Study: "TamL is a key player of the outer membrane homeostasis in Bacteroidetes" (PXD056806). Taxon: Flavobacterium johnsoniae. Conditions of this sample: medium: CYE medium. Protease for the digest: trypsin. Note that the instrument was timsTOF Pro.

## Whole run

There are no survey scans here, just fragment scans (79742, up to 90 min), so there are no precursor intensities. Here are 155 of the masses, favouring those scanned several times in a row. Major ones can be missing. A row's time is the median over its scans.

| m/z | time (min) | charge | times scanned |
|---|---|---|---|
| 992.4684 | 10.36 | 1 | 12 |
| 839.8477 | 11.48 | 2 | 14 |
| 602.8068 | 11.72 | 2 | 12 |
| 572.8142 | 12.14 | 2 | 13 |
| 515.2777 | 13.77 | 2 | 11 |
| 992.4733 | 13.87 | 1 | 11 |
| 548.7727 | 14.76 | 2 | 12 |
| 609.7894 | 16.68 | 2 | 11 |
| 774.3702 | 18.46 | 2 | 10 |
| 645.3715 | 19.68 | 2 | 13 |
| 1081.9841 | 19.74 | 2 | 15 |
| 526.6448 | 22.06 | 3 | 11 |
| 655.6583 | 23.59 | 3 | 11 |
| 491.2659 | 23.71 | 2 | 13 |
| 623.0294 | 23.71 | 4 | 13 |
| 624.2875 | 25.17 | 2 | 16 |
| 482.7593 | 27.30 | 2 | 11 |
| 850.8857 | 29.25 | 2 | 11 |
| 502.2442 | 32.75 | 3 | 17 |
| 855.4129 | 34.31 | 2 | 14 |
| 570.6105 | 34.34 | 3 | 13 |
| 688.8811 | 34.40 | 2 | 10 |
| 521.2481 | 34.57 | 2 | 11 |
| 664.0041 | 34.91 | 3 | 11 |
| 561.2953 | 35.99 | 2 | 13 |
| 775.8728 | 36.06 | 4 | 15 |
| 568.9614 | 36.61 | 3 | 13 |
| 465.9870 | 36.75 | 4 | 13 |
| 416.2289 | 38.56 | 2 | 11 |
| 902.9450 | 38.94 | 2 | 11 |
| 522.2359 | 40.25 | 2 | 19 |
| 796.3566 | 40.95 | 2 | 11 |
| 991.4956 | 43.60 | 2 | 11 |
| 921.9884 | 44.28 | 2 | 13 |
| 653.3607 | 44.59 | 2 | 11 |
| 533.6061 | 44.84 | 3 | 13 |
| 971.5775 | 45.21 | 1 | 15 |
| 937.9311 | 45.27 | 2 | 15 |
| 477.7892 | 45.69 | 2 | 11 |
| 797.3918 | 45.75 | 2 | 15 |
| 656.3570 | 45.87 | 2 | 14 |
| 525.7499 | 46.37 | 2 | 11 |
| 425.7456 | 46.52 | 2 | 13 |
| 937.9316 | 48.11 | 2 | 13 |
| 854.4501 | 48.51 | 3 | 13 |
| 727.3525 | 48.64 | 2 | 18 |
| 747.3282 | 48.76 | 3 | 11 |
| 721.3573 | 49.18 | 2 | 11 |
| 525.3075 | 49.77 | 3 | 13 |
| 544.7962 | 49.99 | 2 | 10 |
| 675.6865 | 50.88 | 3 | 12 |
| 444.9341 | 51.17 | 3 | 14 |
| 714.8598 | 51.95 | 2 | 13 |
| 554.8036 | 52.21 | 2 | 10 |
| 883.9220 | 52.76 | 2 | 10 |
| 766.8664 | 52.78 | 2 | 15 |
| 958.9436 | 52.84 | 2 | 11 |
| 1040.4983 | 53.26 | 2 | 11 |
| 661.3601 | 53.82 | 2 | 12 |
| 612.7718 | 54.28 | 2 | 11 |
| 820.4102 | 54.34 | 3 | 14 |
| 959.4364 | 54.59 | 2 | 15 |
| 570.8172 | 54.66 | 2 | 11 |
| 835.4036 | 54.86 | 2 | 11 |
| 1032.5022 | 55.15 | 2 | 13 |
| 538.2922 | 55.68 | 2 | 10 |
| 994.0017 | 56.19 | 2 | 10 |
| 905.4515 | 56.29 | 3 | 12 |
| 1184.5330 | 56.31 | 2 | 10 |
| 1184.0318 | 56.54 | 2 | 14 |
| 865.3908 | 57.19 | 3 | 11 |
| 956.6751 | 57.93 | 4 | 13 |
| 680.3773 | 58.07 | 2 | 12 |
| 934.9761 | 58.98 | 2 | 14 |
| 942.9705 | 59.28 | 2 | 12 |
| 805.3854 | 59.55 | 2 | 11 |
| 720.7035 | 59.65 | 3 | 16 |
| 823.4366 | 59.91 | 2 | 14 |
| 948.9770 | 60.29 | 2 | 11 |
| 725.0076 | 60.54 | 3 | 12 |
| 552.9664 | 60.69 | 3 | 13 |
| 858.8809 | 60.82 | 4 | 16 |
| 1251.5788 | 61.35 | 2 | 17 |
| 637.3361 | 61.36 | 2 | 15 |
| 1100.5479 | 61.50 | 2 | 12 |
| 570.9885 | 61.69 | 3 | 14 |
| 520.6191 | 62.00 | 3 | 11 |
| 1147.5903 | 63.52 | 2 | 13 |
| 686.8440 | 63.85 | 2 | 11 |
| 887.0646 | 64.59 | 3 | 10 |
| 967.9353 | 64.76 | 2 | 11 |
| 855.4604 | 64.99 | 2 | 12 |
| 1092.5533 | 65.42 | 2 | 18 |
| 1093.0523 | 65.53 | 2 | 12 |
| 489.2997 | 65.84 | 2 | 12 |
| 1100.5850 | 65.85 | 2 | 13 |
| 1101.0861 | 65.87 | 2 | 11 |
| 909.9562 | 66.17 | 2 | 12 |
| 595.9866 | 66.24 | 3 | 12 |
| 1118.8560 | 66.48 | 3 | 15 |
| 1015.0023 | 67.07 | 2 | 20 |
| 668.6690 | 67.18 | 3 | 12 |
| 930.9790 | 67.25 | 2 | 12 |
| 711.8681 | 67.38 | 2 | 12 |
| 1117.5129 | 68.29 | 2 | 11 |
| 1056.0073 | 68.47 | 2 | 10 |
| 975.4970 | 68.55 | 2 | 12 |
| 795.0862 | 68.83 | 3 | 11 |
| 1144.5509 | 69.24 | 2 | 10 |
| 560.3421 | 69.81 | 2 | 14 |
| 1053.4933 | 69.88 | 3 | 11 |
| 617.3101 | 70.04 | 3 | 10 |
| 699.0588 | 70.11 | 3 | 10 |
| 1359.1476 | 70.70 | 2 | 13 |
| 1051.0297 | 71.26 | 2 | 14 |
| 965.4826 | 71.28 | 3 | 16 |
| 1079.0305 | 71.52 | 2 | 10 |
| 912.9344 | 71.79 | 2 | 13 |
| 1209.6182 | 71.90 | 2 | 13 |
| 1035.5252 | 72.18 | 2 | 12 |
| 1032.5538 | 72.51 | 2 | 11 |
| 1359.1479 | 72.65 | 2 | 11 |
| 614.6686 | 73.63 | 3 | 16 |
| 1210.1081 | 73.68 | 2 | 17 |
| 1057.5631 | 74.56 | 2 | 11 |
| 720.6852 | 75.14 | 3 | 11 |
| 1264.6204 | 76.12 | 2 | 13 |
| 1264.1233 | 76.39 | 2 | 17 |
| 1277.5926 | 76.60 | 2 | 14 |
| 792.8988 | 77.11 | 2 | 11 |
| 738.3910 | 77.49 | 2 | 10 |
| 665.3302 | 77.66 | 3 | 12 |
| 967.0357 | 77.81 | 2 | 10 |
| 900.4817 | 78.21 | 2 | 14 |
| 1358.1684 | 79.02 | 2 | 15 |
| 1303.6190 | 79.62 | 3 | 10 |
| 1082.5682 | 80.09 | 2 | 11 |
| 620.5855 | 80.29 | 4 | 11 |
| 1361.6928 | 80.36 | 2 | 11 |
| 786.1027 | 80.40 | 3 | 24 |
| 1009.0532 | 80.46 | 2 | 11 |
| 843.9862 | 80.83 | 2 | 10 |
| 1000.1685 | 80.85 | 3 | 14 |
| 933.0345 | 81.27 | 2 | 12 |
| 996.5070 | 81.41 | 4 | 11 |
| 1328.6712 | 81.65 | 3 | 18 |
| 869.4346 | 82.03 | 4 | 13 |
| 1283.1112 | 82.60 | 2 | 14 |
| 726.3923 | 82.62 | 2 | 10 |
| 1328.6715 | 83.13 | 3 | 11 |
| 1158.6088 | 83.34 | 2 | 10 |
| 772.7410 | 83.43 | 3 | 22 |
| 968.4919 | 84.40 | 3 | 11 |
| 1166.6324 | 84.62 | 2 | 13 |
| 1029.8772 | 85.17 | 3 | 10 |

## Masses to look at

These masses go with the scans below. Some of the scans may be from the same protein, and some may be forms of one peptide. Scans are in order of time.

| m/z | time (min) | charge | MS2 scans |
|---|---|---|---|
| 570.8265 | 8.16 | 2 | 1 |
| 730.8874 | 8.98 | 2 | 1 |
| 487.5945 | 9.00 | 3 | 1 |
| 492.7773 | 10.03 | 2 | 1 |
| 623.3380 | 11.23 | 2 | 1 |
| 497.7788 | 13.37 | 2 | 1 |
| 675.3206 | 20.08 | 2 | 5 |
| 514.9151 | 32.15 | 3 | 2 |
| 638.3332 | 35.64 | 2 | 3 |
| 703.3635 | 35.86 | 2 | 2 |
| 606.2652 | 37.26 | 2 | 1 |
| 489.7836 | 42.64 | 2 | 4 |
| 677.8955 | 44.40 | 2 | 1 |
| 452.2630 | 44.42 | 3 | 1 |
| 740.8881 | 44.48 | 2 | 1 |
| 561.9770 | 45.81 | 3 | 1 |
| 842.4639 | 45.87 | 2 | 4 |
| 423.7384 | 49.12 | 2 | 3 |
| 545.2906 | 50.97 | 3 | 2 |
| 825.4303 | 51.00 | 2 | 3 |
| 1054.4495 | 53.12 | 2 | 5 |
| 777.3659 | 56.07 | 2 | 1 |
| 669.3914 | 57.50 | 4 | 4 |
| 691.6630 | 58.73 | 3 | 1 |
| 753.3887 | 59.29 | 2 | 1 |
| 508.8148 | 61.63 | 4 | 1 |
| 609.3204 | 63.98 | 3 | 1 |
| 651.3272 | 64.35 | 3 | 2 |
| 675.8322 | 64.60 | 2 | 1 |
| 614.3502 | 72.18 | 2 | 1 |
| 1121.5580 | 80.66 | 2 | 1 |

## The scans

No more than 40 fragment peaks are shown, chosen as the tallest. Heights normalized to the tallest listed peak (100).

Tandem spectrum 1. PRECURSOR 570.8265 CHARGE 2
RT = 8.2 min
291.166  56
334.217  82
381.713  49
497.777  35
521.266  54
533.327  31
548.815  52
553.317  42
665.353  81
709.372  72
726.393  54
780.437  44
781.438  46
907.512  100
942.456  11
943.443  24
Annotation: 533.327 = y(5); 709.372 = b(6); 907.512 = b(8) +VV; 497.777 = b(9) 2+ +S
Peptide matches:
- RNLSHTVVSK [highly likely]
Source protein: Glutamine--tRNA ligase (Fjoh_1012, A5FL79)

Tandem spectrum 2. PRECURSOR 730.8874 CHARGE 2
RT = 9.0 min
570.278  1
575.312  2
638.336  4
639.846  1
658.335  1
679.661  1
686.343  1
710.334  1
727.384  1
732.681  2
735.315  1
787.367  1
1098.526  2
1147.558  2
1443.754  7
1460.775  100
Annotation: 575.312 = y(5); 1147.558 = y(10); 638.336 = y(11) 2+ +K; 686.343 = b(6); 1460.775 = prec
Peptide matches:
- GKKEENSINNSLK [highly likely]
Source protein: Glutamine--tRNA ligase (Fjoh_1012, A5FL79)

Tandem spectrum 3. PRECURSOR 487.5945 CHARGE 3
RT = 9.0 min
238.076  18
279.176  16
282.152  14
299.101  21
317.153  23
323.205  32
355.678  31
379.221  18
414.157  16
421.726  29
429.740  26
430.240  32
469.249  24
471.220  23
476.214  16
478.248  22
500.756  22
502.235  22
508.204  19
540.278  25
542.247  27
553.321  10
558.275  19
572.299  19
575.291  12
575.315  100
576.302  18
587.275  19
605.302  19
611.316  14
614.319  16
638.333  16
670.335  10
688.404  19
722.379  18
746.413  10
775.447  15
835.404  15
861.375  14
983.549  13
Annotation: 575.315 = y(5); 688.404 = y(6) +I; 638.333 = y(11) 2+; 572.299 = b(5); 500.756 = b(9) 2+; 379.221 = y(7)-H2O 2+
Peptide matches:
- GKKEENSINNSLK [highly likely]
Source protein: Glutamine--tRNA ligase (Fjoh_1012, A5FL79)

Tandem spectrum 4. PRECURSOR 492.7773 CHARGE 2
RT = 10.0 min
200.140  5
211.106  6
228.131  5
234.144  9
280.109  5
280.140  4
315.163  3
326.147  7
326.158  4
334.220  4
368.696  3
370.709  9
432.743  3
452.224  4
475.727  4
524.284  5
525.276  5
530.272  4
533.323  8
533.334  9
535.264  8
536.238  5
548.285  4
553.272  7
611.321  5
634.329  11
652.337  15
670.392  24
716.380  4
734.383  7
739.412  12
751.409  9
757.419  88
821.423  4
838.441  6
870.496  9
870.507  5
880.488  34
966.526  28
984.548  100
Compared with scan 1, the neutral mass is about 156.10 Da lighter. Shared peaks include scan 1's y(5). Shifted by that mass: that scan's b(6) to 553.272 (b(5) here), b(8) to 751.409 (b(7) here).
Annotation: 234.144 = y(2) +SK; 533.334 = y(5) +TVV; 670.392 = y(6) +H; 757.419 = y(7) +S; 870.507 = y(8) +L; 228.131 = b(2) +NL; 315.163 = b(3) +S; 452.224 = b(4) +H; 553.272 = b(5) +T; 652.337 = b(6) +V; 751.409 = b(7) +V; 838.441 = b(8) +S; 739.412 = y(7)-H2O; 211.106 = b(2)-NH3; 535.264 = b(5)-H2O; 536.238 = b(5)-NH3; 634.329 = b(6)-H2O; 734.383 = b(7)-NH3; 821.423 = b(8)-NH3; 200.140 = a(2); 525.276 = a(5); 984.548 = prec; 326.147 = int. SHT
Peptide matches:
- NLSHTVVSK [almost certain]
Source protein: Glutamine--tRNA ligase (Fjoh_1012, A5FL79)

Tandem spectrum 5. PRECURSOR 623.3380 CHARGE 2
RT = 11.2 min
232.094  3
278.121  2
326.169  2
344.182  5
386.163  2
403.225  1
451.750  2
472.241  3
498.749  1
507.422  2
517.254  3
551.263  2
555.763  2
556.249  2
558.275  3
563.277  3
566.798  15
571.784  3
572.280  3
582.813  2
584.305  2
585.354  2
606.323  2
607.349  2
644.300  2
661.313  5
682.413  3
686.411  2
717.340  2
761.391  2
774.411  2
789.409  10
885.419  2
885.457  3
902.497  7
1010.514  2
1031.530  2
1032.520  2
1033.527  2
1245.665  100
Annotation: 403.225 = y(4); 661.313 = y(6) +EE; 789.409 = y(7) +K; 902.497 = y(8) +I; 451.750 = y(8) 2+; 1031.530 = y(9) +E; 566.798 = y(10) 2+ +T; 344.182 = b(3) +ITE; 585.354 = b(5) +IK; 644.300 = y(6)-NH3; 885.457 = y(8)-NH3; 558.275 = y(10)-NH3 2+; 326.169 = b(3)-H2O; 1010.514 = b(9)-H2O; 1245.665 = prec; 386.163 = int. ENAA
Peptide matches:
- ITEIKEENAAK [almost certain]
Source protein: Uncharacterized protein (SAMN05444388_102164, A0A1M5ILU5)

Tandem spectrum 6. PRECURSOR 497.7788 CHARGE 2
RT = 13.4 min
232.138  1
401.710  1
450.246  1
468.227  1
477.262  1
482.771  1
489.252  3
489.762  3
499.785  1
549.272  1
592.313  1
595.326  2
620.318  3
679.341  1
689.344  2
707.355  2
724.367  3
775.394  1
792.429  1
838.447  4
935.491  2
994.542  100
Annotation: 838.447 = y(8); 549.272 = b(5); 620.318 = b(6) +A; 707.355 = b(7) +S; 689.344 = b(7)-H2O; 401.710 = b(8)-H2O 2+; 489.252 = prec-NH3 2+; 994.542 = prec
Peptide matches:
- RGYTAASLR [highly likely]
Source protein: Glutamine--tRNA ligase (Fjoh_1012, A5FL79)

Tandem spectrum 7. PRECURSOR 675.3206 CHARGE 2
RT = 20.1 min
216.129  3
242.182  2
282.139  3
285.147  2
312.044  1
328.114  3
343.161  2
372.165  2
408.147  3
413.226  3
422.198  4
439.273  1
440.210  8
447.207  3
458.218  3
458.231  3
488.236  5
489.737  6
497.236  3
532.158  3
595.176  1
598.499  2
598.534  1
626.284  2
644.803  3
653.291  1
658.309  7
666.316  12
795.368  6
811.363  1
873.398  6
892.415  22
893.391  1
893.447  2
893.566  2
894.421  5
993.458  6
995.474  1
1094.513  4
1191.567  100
Annotation: 795.368 = y(7); 892.415 = y(8) +P; 993.458 = y(9) +T; 497.236 = y(9) 2+; 1094.513 = y(10) +T; 1191.567 = y(11) +P; 458.231 = b(5); 488.236 = y(9)-H2O 2+; 440.210 = b(5)-H2O; 666.316 = prec-H2O 2+
Peptide matches:
- GTPTTPGTDSPYR [highly likely]
Source protein: Glutamine--tRNA ligase (Fjoh_1012, A5FL79)

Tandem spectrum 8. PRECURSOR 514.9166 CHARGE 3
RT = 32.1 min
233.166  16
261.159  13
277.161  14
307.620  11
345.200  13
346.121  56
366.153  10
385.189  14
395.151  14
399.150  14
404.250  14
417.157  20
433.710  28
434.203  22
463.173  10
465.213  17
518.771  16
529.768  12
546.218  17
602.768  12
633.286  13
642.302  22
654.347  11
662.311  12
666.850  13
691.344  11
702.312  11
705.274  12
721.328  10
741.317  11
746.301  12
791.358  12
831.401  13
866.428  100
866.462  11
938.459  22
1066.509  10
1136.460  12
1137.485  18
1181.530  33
Annotation: 404.250 = y(3) +KEK; 654.347 = y(5) +SY; 385.189 = y(6) 2+ +D; 866.428 = y(7) +P; 433.710 = y(7) 2+; 1066.509 = y(9) +EA; 1181.530 = y(10) +D; 261.159 = b(2) +LF; 633.286 = y(11)-NH3 2+; 233.166 = a(2); 346.121 = int. TDE
Peptide matches:
- LFTDEAPDSYKEK [almost certain]
Source protein: Glutamine--tRNA ligase (Fjoh_1012, A5FL79)

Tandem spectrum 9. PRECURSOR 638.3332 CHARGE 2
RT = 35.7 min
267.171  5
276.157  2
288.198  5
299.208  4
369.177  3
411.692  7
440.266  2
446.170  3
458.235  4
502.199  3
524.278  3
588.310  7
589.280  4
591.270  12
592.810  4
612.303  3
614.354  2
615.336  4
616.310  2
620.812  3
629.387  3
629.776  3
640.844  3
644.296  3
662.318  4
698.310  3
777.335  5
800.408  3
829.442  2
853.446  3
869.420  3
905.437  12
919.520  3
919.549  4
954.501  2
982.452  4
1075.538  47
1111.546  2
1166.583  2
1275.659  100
Annotation: 276.157 = y(2) +EK; 591.270 = y(4) +WE; 662.318 = y(5) +A; 777.335 = y(6) +D; 905.437 = y(7) +K; 1075.538 = y(9) +GL; 614.354 = b(6); 644.296 = y(5)-H2O; 853.446 = b(8)-H2O; 1111.546 = b(10)-H2O; 1275.659 = prec; 299.208 = int. GLK
Peptide matches:
- TVGLKDAWEEK [almost certain]
Source protein: Glutamine--tRNA ligase (Fjoh_1012, A5FL79)

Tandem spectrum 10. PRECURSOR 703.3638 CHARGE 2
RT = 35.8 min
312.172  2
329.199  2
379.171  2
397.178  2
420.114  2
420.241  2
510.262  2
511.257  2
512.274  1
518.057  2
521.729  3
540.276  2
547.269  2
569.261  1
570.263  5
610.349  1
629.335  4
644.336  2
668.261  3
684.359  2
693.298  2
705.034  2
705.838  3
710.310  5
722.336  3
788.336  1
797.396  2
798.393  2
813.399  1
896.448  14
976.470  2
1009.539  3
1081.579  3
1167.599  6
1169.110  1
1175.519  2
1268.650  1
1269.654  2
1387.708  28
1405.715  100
Annotation: 896.448 = y(8); 1009.539 = y(9) +I; 1268.650 = y(11) +KM; 1405.715 = prec; 1269.654 = y(11) isotope
Peptide matches:
- HKMIFDVTATDK [about even]
Source protein: Multi-ubiquitin domain-containing protein (Fjoh_3057, A5FFE8), if the peptide is right

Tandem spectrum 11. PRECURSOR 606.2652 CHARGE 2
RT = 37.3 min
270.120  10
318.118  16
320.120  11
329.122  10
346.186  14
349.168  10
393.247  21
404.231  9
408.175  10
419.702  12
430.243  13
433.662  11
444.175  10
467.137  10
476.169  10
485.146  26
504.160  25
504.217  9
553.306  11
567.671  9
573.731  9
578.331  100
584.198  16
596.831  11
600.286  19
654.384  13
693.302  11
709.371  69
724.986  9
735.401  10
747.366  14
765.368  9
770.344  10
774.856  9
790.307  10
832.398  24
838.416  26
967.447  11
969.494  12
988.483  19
Annotation: 393.247 = y(3) +FVK; 578.331 = y(5) +GQ; 709.371 = y(6) +M; 838.416 = y(7) +E; 419.702 = y(7) 2+; 967.447 = y(8) +E; 485.146 = b(4)-H2O
Peptide matches:
- EDEEMGQFVK [almost certain]
Source protein: Metalloprotease (SAMN05444388_102247, A0A1M5IV71)

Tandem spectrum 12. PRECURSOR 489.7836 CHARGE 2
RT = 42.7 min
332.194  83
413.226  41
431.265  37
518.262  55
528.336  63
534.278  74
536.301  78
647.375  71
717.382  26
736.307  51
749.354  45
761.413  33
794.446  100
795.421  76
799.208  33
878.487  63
Annotation: 534.278 = y(5); 647.375 = y(6) +I; 794.446 = y(7) +F; 332.194 = b(3) +ALF
Peptide matches:
- ALFISATQK [highly likely]
Source protein: GTPase HflX (hflX, A5FKR3)

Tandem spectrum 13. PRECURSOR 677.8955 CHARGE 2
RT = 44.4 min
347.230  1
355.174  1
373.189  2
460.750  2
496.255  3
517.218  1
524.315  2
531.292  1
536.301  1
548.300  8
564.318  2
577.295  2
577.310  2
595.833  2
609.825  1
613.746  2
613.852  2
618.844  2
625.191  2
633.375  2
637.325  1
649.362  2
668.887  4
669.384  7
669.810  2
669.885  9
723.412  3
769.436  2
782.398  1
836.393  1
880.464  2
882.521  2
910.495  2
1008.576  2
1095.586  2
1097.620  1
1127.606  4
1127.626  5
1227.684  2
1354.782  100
Annotation: 347.230 = y(3) +SIK; 769.436 = y(6) +HWV; 882.521 = y(7) +L; 1127.626 = y(10) +SGT; 564.318 = y(10) 2+; 613.852 = y(11) 2+ +V; 723.412 = b(7); 1008.576 = b(9) +WV; 1095.586 = b(10) +S; 548.300 = b(10) 2+; 595.833 = b(11)-H2O 2+; 668.887 = prec-H2O 2+; 669.384 = prec-NH3 2+; 1354.782 = prec; 373.189 = int. WVS; 536.301 = int. LHWV; 669.885 = prec-NH3 2+ isotope
Peptide matches:
- KVSGTLHWVSIK [almost certain]
Source protein: Glutamine--tRNA ligase (Fjoh_1012, A5FL79)

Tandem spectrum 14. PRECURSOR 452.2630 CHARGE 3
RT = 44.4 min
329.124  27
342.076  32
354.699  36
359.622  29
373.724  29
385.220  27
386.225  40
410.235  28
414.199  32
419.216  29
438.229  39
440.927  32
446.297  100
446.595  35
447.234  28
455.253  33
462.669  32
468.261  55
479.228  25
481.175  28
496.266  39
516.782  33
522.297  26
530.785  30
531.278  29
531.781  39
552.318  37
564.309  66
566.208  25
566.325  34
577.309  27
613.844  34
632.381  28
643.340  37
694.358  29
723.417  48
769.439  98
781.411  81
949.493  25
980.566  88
Same neutral mass as scan 13, in a different charge state and at about the same time. The peaks in common include scan 13's b(7), y(6), y(10) 2+ and y(11) 2+.
Annotation: 446.297 = y(4); 632.381 = y(5) +W; 769.439 = y(6) +H; 385.220 = y(6) 2+; 564.309 = y(10) 2+; 613.844 = y(11) 2+ +V; 723.417 = b(7); 455.253 = b(8) 2+ +W; 496.266 = b(9)-NH3 2+; 446.595 = prec-NH3 3+
Peptide matches:
- KVSGTLHWVSIK [highly likely]
Source protein: Glutamine--tRNA ligase (Fjoh_1012, A5FL79)

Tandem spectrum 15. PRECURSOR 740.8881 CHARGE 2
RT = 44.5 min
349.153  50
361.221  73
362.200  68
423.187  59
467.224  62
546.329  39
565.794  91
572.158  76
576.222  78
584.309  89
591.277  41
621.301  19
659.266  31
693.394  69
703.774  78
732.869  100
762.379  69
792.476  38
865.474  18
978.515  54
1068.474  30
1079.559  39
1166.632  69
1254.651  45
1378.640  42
Annotation: 362.200 = y(3) +TNK; 546.329 = y(5) +IA; 693.394 = y(6) +F; 792.476 = y(7) +V; 978.515 = y(9) +GE; 1079.559 = y(10) +T
Peptide matches:
- INSSTGEVFIATNK [highly likely]
Source protein: Por secretion system C-terminal sorting domain-containing protein (SAMN05444388_109107, A0A1M5S303)

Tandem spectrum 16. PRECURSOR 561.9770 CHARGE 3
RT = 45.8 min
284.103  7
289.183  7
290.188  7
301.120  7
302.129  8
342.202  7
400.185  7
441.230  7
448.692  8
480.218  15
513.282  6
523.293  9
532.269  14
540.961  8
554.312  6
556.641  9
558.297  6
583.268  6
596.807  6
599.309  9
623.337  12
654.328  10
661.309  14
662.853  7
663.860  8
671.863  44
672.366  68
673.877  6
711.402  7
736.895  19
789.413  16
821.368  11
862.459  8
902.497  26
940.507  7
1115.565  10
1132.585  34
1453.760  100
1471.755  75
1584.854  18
Against scan 5, this peptide measures about 438.25 Da heavier. The peaks in common include scan 5's y(6), y(7) and y(8).
Annotation: 289.183 = y(3) +AAK; 532.269 = y(5) +EN; 661.309 = y(6) +E; 789.413 = y(7) +K; 902.497 = y(8) +I; 1132.585 = y(10) +TE; 623.337 = y(11) 2+ +I; 671.863 = y(12) 2+ +P; 1471.755 = y(13) +E; 1584.854 = y(14) +I; 342.202 = b(3) +VIE; 1115.565 = y(10)-NH3; 662.853 = y(12)-H2O 2+; 1453.760 = y(13)-H2O; 672.366 = y(12) 2+ isotope
Peptide matches:
- VIEPITEIKEENAAK [almost certain]
Source protein: Uncharacterized protein (SAMN05444388_102164, A0A1M5ILU5)

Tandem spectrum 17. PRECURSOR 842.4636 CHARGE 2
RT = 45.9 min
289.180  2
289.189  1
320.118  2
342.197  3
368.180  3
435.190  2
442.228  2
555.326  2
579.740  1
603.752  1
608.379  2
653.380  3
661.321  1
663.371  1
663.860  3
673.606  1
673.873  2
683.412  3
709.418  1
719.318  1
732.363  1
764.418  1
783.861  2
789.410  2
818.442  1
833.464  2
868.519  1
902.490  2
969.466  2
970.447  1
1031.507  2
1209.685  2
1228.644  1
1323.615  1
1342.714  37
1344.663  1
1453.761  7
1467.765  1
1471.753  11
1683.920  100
Same neutral mass as scan 16, in a different charge state and at about the same time. Recurring here: that scan's b(3), y(3), y(6), y(7), y(8) and y(13).
Annotation: 289.189 = y(3) +AAK; 661.321 = y(6) +EEN; 789.410 = y(7) +K; 902.490 = y(8) +I; 1342.714 = y(12); 1471.753 = y(13) +E; 342.197 = b(3) +VIE; 653.380 = b(6) +PIT; 1228.644 = y(11)-NH3; 1453.761 = y(13)-H2O; 764.418 = b(7)-H2O; 833.464 = prec-H2O 2+
Peptide matches:
- VIEPITEIKEENAAK [almost certain]
Source protein: Uncharacterized protein (SAMN05444388_102164, A0A1M5ILU5)

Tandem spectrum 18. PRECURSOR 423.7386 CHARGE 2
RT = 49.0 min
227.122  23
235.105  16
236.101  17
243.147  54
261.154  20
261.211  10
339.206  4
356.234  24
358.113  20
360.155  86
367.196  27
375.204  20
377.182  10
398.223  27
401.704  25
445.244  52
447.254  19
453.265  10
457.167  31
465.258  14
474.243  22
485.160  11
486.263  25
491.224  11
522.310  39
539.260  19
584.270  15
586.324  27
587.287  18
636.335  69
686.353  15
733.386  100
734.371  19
Annotation: 261.154 = y(2) +NK; 375.204 = y(3) +N; 243.147 = b(2) +KN; 356.234 = b(3) +I; 339.206 = b(3)-NH3; 227.122 = b(4)-NH3 2+
Peptide matches:
- KNINNNK via the M+2 peak [about even]
- LPDFINK [less likely]
More than one sequence is compatible with the scan.
Source protein: Glutamine--tRNA ligase (Fjoh_1012, A5FL79), if the peptide is right

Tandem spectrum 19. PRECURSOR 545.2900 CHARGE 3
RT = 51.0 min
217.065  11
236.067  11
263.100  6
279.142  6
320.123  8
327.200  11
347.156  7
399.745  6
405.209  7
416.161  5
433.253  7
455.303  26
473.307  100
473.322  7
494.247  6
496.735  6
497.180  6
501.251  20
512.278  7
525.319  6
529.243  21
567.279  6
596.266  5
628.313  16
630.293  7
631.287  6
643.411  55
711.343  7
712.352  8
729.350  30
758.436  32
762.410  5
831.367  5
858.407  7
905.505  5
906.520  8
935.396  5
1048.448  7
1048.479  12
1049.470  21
Annotation: 473.307 = y(4); 643.411 = y(6) +GL; 758.436 = y(7) +D; 905.505 = y(8) +F; 416.161 = b(3) +YDH; 529.243 = b(4) +L; 628.313 = b(5) +V; 729.350 = b(6) +T; 1048.479 = b(9) +FDG; 455.303 = y(4)-H2O; 711.343 = b(6)-H2O; 858.407 = b(7)-H2O; 263.100 = int. FD; 320.123 = int. FDG; 327.200 = int. PTK
Peptide matches:
- YDHLVTFDGLPTKK [almost certain]
Source protein: HAD-superfamily hydrolase, subfamily IA, variant 3 (Fjoh_0350, A5FN28)

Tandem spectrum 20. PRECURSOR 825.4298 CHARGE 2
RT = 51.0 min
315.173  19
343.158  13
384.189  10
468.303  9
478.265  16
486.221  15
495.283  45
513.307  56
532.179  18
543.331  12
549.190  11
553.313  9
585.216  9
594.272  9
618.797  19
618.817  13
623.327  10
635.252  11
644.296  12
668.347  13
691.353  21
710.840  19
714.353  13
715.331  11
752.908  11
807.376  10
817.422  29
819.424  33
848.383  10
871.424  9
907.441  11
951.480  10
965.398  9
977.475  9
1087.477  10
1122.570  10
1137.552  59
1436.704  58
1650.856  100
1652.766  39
Annotation: 691.353 = y(6); 819.424 = y(7) +Q; 1137.552 = y(10) +GNF; 618.817 = y(11) 2+ +V; 513.307 = b(5); 710.840 = y(13)-NH3 2+; 495.283 = b(5)-H2O
Peptide matches:
- VLSNVGNFQTDSQLK [highly likely]
Source protein: Por secretion system C-terminal sorting domain-containing protein (SAMN05444388_109107, A0A1M5S303)

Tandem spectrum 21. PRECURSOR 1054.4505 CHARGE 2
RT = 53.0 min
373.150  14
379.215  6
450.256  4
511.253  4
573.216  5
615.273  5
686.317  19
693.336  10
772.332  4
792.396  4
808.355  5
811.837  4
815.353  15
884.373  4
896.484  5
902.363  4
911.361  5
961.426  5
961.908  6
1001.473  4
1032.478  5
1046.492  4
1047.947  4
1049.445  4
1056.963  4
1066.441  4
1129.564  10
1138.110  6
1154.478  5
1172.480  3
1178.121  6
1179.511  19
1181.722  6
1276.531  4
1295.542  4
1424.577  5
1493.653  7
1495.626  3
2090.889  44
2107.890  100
Annotation: 379.215 = y(3) +GFR; 693.336 = y(6) +ENA; 808.355 = y(7) +D; 1179.511 = y(10) +NQE; 1493.653 = y(13) +AEN; 811.837 = y(14) 2+ +E; 961.426 = y(16) 2+ +WL; 373.150 = b(3) +GEW; 615.273 = b(5) +LE; 686.317 = b(6) +A; 815.353 = b(7) +E; 1276.531 = y(11)-NH3; 1154.478 = b(10)-NH3
Peptide matches:
- GEWLEAENNQEDENAGFR [almost certain]
Source protein: Glutamine--tRNA ligase (Fjoh_1012, A5FL79)

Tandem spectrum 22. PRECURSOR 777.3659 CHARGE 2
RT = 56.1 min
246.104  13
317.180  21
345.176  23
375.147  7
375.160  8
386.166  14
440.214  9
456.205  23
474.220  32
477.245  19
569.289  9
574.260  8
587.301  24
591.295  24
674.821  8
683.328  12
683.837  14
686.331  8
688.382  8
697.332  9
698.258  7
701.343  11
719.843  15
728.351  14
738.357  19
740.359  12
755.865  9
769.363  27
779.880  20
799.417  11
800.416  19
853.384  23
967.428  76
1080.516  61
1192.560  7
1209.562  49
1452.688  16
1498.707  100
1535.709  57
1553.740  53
Annotation: 477.245 = y(4); 591.295 = y(5) +N; 738.357 = y(6) +F; 853.384 = y(7) +D; 967.428 = y(8) +N; 1080.516 = y(9) +L; 1209.562 = y(10) +E; 683.328 = y(12) 2+ +GV; 1452.688 = y(13) +S; 246.104 = b(3) +TSG; 345.176 = b(4) +V; 474.220 = b(5) +E; 587.301 = b(6) +L; 701.343 = b(7) +N; 574.260 = y(5)-NH3; 674.821 = y(12)-NH3 2+; 456.205 = b(5)-H2O; 569.289 = b(6)-H2O; 317.180 = a(4)
Peptide matches:
- TSGVELNDFNC[Carbamidomethyl]GLK [almost certain]
Source protein: Glycosyltransferase involved in cell wall bisynthesis (SAMN05444388_10392, A0A1M7DXB8)

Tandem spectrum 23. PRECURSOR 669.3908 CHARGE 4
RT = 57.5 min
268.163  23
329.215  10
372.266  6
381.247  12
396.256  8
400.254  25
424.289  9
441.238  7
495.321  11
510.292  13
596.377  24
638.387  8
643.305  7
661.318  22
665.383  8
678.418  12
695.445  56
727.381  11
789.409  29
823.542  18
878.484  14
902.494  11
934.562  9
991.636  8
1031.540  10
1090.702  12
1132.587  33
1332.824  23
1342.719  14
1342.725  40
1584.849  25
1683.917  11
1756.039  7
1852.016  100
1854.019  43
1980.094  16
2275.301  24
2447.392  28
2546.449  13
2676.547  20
Relative to scan 17, this peptide measures about 990.62 Da heavier. The peaks in common include that scan's y(6), y(7), y(8) and y(12). Shifted by that mass: scan 17's b(3) to 1332.824 (b(13) here).
Annotation: 661.318 = y(6); 789.409 = y(7) +K; 902.494 = y(8) +I; 1031.540 = y(9) +E; 1132.587 = y(10) +T; 1342.719 = y(12) +PI; 1584.849 = y(14) +IE; 1683.917 = y(15) +V; 1852.016 = y(17) +PA; 1980.094 = y(18) +K; 2275.301 = y(21) +PVV; 2447.392 = y(23) +TA; 2546.449 = y(24) +V; 329.215 = b(3) +KVT; 400.254 = b(4) +A; 596.377 = b(6) +PV; 695.445 = b(7) +V; 823.542 = b(8) +K; 991.636 = b(10) +PA; 1090.702 = b(11) +V; 1332.824 = b(13) +IE; 643.305 = y(6)-H2O; 727.381 = y(13)-H2O 2+; 678.418 = b(7)-NH3; 1756.039 = b(17)-NH3; 934.562 = b(18)-H2O 2+; 268.163 = int. APV; 381.247 = int. PAVI; 424.289 = int. PVVK; 441.238 = int. EPIT; 510.292 = int. PAVIE
Peptide matches:
- KVTAPVVKPAVIEPITEIKEENAAK [almost certain]
Source protein: Uncharacterized protein (SAMN05444388_102164, A0A1M5ILU5)

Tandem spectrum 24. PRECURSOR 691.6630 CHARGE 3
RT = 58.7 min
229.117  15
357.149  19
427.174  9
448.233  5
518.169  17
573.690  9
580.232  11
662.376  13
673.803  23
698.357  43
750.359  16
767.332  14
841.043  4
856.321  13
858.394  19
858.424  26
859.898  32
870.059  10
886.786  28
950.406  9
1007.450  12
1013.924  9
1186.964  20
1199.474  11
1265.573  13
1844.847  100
Annotation: 448.233 = y(7) 2+; 750.359 = y(12) 2+; 858.424 = y(14) 2+ +SE; 1844.847 = y(15) +E; 229.117 = b(2) +DI; 427.174 = b(4)-H2O
Peptide matches:
- DIESESFKNQYDDEILK [highly likely]
Source protein: Glutamine--tRNA ligase (Fjoh_1012, A5FL79)

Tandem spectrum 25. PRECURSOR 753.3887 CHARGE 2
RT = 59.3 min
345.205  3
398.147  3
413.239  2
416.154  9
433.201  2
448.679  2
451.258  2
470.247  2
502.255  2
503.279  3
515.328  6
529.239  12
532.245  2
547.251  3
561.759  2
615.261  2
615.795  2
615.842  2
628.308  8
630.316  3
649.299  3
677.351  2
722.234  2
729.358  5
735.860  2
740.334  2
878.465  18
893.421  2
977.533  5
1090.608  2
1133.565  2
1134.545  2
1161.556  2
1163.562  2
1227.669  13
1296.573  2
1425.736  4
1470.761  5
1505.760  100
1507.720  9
Against scan 19, the neutral mass is about 128.09 Da lighter. Recurring here: that scan's b(3), b(4), b(5) and b(6). Shifted by that mass: scan 19's y(6) to 515.328 (y(5) here).
Annotation: 515.328 = y(5); 878.465 = y(8) +TFD; 977.533 = y(9) +V; 1090.608 = y(10) +L; 1227.669 = y(11) +H; 416.154 = b(3) +YDH; 529.239 = b(4) +L; 628.308 = b(5) +V; 729.358 = b(6) +T; 1161.556 = b(10); 398.147 = b(3)-H2O; 1133.565 = a(10); 1505.760 = prec
Peptide matches:
- YDHLVTFDGLPTK [almost certain]
Source protein: HAD-superfamily hydrolase, subfamily IA, variant 3 (Fjoh_0350, A5FN28)

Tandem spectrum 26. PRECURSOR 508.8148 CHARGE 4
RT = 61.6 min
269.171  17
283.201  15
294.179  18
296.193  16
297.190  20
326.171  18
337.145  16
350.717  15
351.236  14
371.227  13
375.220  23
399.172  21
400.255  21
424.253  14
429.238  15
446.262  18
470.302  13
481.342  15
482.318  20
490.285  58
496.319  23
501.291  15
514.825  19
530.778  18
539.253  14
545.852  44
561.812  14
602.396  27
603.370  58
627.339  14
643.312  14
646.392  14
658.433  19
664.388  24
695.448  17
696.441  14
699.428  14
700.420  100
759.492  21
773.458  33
Against scan 23, this peptide measures about 642.30 Da lighter. Shared peaks include that scan's b(4) and b(7). Shifted by that mass: scan 23's y(10) to 490.285 (y(4) here), y(12) to 700.420 (y(6) here).
Annotation: 490.285 = y(4); 603.370 = y(5) +I; 700.420 = y(6) +P; 350.717 = y(6) 2+; 400.255 = b(4); 695.448 = b(7) +PVV; 496.319 = b(10) 2+ +KPA; 545.852 = b(11) 2+ +V; 602.396 = b(12) 2+ +I; 371.227 = y(3)-H2O; 297.190 = int. KPA
Peptide matches:
- KVTAPVVKPAVIEPITEIK [highly likely]
Source protein: Uncharacterized protein (SAMN05444388_102164, A0A1M5ILU5)

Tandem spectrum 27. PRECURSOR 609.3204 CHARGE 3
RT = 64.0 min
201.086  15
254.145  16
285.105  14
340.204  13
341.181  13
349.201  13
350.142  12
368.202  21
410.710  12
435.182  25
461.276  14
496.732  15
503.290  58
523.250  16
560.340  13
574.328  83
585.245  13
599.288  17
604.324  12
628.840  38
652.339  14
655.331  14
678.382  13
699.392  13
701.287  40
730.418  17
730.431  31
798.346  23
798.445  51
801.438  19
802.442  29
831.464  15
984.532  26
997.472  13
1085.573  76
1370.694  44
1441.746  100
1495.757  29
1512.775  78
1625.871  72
Annotation: 461.276 = y(4); 560.340 = y(5) +V; 349.201 = y(6) 2+ +H; 798.445 = y(7) +T; 984.532 = y(8) +W; 1085.573 = y(9) +T; 1370.694 = y(12) +DGL; 1441.746 = y(13) +A; 1512.775 = y(14) +A; 1625.871 = y(15) +I; 201.086 = b(2) +EA; 340.204 = y(6)-H2O 2+; 1495.757 = y(14)-NH3
Peptide matches:
- EAIAADGLTWTHVSNLK [almost certain]
Source protein: a variant or close relative of Thiol:disulfide interchange protein (BKM63_21270, A0A1J7CJW6)
Further peaks fit a co-eluting peptide: HNFGENVSLTGVAGGTIR (3+, m/z 610.31): 503.290 = y(5); 574.328 = y(6); 585.245 = b(5); 730.418 = y(8); 831.464 = y(9)

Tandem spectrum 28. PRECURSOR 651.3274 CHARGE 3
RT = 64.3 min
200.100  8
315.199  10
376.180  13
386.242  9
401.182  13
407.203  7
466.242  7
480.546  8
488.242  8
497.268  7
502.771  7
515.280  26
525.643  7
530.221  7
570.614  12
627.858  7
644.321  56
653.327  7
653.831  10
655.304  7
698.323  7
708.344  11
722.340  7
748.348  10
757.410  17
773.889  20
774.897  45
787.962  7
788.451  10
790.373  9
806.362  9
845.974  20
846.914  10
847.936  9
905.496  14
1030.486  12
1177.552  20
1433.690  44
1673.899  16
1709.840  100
Annotation: 315.199 = y(3) +PAK; 386.242 = y(4) +A; 515.280 = y(5) +E; 644.321 = y(6) +E; 757.410 = y(7) +L; 1433.690 = y(12); 773.889 = y(13) 2+ +I; 1709.840 = y(14) +Y; 570.614 = y(14) 3+; 497.268 = y(5)-H2O; 708.344 = y(12)-H2O 2+; 846.914 = y(14)-NH3 2+; 1030.486 = b(8)-H2O; 1177.552 = b(9)-H2O; 530.221 = int. ERED
Peptide matches:
- ELYIEREDFLEEAPAK [almost certain]
Source protein: Glutamine--tRNA ligase (Fjoh_1012, A5FL79)

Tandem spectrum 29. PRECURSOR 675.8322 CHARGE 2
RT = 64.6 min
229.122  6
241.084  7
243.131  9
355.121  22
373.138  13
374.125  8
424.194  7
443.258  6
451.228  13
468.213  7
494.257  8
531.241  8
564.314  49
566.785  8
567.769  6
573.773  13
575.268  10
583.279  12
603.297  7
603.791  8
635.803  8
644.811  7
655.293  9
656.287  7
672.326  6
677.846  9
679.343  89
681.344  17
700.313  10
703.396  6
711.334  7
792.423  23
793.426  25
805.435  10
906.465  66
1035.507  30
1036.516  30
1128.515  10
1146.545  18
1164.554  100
Annotation: 451.228 = y(3) +FER; 564.314 = y(4) +L; 679.343 = y(5) +D; 792.423 = y(6) +L; 906.465 = y(7) +N; 1035.507 = y(8) +E; 1164.554 = y(9) +E; 672.326 = b(6); 1146.545 = y(9)-H2O; 573.773 = y(9)-H2O 2+; 655.293 = b(6)-NH3; 1036.516 = y(8) isotope
Peptide matches:
- SVEENLDLFER [almost certain]
Source protein: Glutamine--tRNA ligase (Fjoh_1012, A5FL79)

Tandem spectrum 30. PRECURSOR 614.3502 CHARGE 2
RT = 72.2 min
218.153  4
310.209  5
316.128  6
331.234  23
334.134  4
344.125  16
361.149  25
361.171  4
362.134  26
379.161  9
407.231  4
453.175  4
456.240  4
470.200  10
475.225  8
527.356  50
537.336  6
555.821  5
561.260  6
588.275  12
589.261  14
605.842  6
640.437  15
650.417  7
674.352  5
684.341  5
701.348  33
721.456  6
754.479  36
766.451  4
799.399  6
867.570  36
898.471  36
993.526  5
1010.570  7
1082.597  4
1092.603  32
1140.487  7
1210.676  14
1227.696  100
Annotation: 218.153 = y(2) +AK; 331.234 = y(3) +L; 527.356 = y(5) +PV; 640.437 = y(6) +I; 588.275 = b(4); 701.348 = b(5) +I; 1010.570 = b(8) +PVL; 684.341 = b(5)-NH3; 993.526 = b(8)-NH3; 605.842 = prec-NH3 2+
Peptide matches:
- MHRYIPVLAK [about even]
Source protein: Glycosyltransferase involved in cell wall bisynthesis (SAMN05444388_10392, A0A1M7DXB8), if the peptide is right

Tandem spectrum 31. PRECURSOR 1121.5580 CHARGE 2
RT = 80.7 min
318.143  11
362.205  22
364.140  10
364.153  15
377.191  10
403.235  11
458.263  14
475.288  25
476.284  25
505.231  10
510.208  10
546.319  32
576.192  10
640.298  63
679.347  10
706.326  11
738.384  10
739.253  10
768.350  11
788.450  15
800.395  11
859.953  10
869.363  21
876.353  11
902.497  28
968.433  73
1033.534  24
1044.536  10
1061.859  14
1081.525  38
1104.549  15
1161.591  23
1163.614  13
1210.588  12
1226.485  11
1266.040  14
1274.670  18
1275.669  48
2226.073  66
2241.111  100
Annotation: 362.205 = y(3) +NTK; 475.288 = y(4) +I; 546.319 = y(5) +A; 788.450 = y(7) +EL; 902.497 = y(8) +N; 1033.534 = y(9) +M; 1161.591 = y(10) +Q; 1274.670 = y(11) +I; 364.153 = b(3) +DFT; 640.298 = b(5) +YI; 869.363 = b(7) +DN; 968.433 = b(8) +V; 1081.525 = b(9) +I; 458.263 = y(4)-NH3
Peptide matches:
- DFTYIDNVIQMNELAINTK [almost certain]
Source protein: NAD-dependent epimerase/dehydratase (Fjoh_0359, A5FN21)

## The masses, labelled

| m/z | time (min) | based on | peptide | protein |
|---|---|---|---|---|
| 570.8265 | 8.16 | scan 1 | RNLSHTVVSK | Glutamine--tRNA ligase (A5FL79) |
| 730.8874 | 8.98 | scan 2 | GKKEENSINNSLK | Glutamine--tRNA ligase (A5FL79) |
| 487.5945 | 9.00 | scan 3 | GKKEENSINNSLK | Glutamine--tRNA ligase (A5FL79) |
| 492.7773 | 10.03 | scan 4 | NLSHTVVSK | Glutamine--tRNA ligase (A5FL79) |
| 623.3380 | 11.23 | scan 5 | ITEIKEENAAK | Uncharacterized protein (A0A1M5ILU5) |
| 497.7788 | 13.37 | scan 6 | RGYTAASLR | Glutamine--tRNA ligase (A5FL79) |
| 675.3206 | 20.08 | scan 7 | GTPTTPGTDSPYR | Glutamine--tRNA ligase (A5FL79) |
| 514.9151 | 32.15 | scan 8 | LFTDEAPDSYKEK | Glutamine--tRNA ligase (A5FL79) |
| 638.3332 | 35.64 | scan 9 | TVGLKDAWEEK | Glutamine--tRNA ligase (A5FL79) |
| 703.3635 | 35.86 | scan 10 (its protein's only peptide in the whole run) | HKMIFDVTATDK (only a guess) | Multi-ubiquitin domain-containing protein (A5FFE8), if the peptide is right (rests on one peptide) |
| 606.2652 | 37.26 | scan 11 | EDEEMGQFVK | Metalloprotease (A0A1M5IV71) |
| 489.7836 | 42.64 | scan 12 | ALFISATQK | hflX |
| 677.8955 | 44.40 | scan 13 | KVSGTLHWVSIK | Glutamine--tRNA ligase (A5FL79) |
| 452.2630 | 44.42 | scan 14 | KVSGTLHWVSIK | Glutamine--tRNA ligase (A5FL79) |
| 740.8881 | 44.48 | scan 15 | INSSTGEVFIATNK | Por secretion system C-terminal sorting domain-containing protein (A0A1M5S303) |
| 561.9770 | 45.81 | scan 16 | VIEPITEIKEENAAK | Uncharacterized protein (A0A1M5ILU5) |
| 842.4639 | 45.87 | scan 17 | VIEPITEIKEENAAK | Uncharacterized protein (A0A1M5ILU5) |
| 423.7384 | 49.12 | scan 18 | KNINNNK via the M+2 peak (only a guess) | Glutamine--tRNA ligase (A5FL79), if the peptide is right |
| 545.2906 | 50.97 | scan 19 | YDHLVTFDGLPTKK | HAD-superfamily hydrolase, subfamily IA, variant 3 (A5FN28) |
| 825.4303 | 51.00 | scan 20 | VLSNVGNFQTDSQLK | Por secretion system C-terminal sorting domain-containing protein (A0A1M5S303) |
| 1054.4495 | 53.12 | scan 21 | GEWLEAENNQEDENAGFR | Glutamine--tRNA ligase (A5FL79) |
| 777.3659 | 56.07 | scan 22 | TSGVELNDFNC[Carbamidomethyl]GLK | Glycosyltransferase involved in cell wall bisynthesis (A0A1M7DXB8) |
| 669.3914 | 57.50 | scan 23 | KVTAPVVKPAVIEPITEIKEENAAK | Uncharacterized protein (A0A1M5ILU5) |
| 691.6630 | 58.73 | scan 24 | DIESESFKNQYDDEILK | Glutamine--tRNA ligase (A5FL79) |
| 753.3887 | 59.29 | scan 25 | YDHLVTFDGLPTK | HAD-superfamily hydrolase, subfamily IA, variant 3 (A5FN28) |
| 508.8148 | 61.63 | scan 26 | KVTAPVVKPAVIEPITEIK | Uncharacterized protein (A0A1M5ILU5) |
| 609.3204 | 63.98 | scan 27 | EAIAADGLTWTHVSNLK | a variant or close relative of Thiol:disulfide interchange protein (A0A1J7CJW6) |
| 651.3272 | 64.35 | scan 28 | ELYIEREDFLEEAPAK | Glutamine--tRNA ligase (A5FL79) |
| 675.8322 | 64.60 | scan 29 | SVEENLDLFER | Glutamine--tRNA ligase (A5FL79) |
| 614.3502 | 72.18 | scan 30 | MHRYIPVLAK (only a guess) | Glycosyltransferase involved in cell wall bisynthesis (A0A1M7DXB8), if the peptide is right |
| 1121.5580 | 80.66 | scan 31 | DFTYIDNVIQMNELAINTK | NAD-dependent epimerase/dehydratase (A5FN21) |

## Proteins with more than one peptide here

- Scans 1, 2, 3, 4, 6, 7, 8, 9, 13, 14, 21, 24, 28 and 29: 12 peptides of Glutamine--tRNA ligase (Fjoh_1012, A5FL79). These scans cover residues 134-146, 149-159, 263-272, 301-309, 363-380, 387-402, 456-467, 480-492, 547-570 and 666-682 of its 705 residues. Scan 18 may belong here too.
- Scans 5, 16, 17, 23 and 26: 4 peptides of Uncharacterized protein (SAMN05444388_102164, A0A1M5ILU5). These scans cover residues 90-114 of its 206 residues.
- Scans 15 and 20: 2 peptides of Por secretion system C-terminal sorting domain-containing protein (SAMN05444388_109107, A0A1M5S303). These scans cover residues 550-564 and 636-649 of its 752 residues.
- Scans 19 and 25: 2 peptides of HAD-superfamily hydrolase, subfamily IA, variant 3 (Fjoh_0350, A5FN28). These scans cover residues 39-52 of its 208 residues.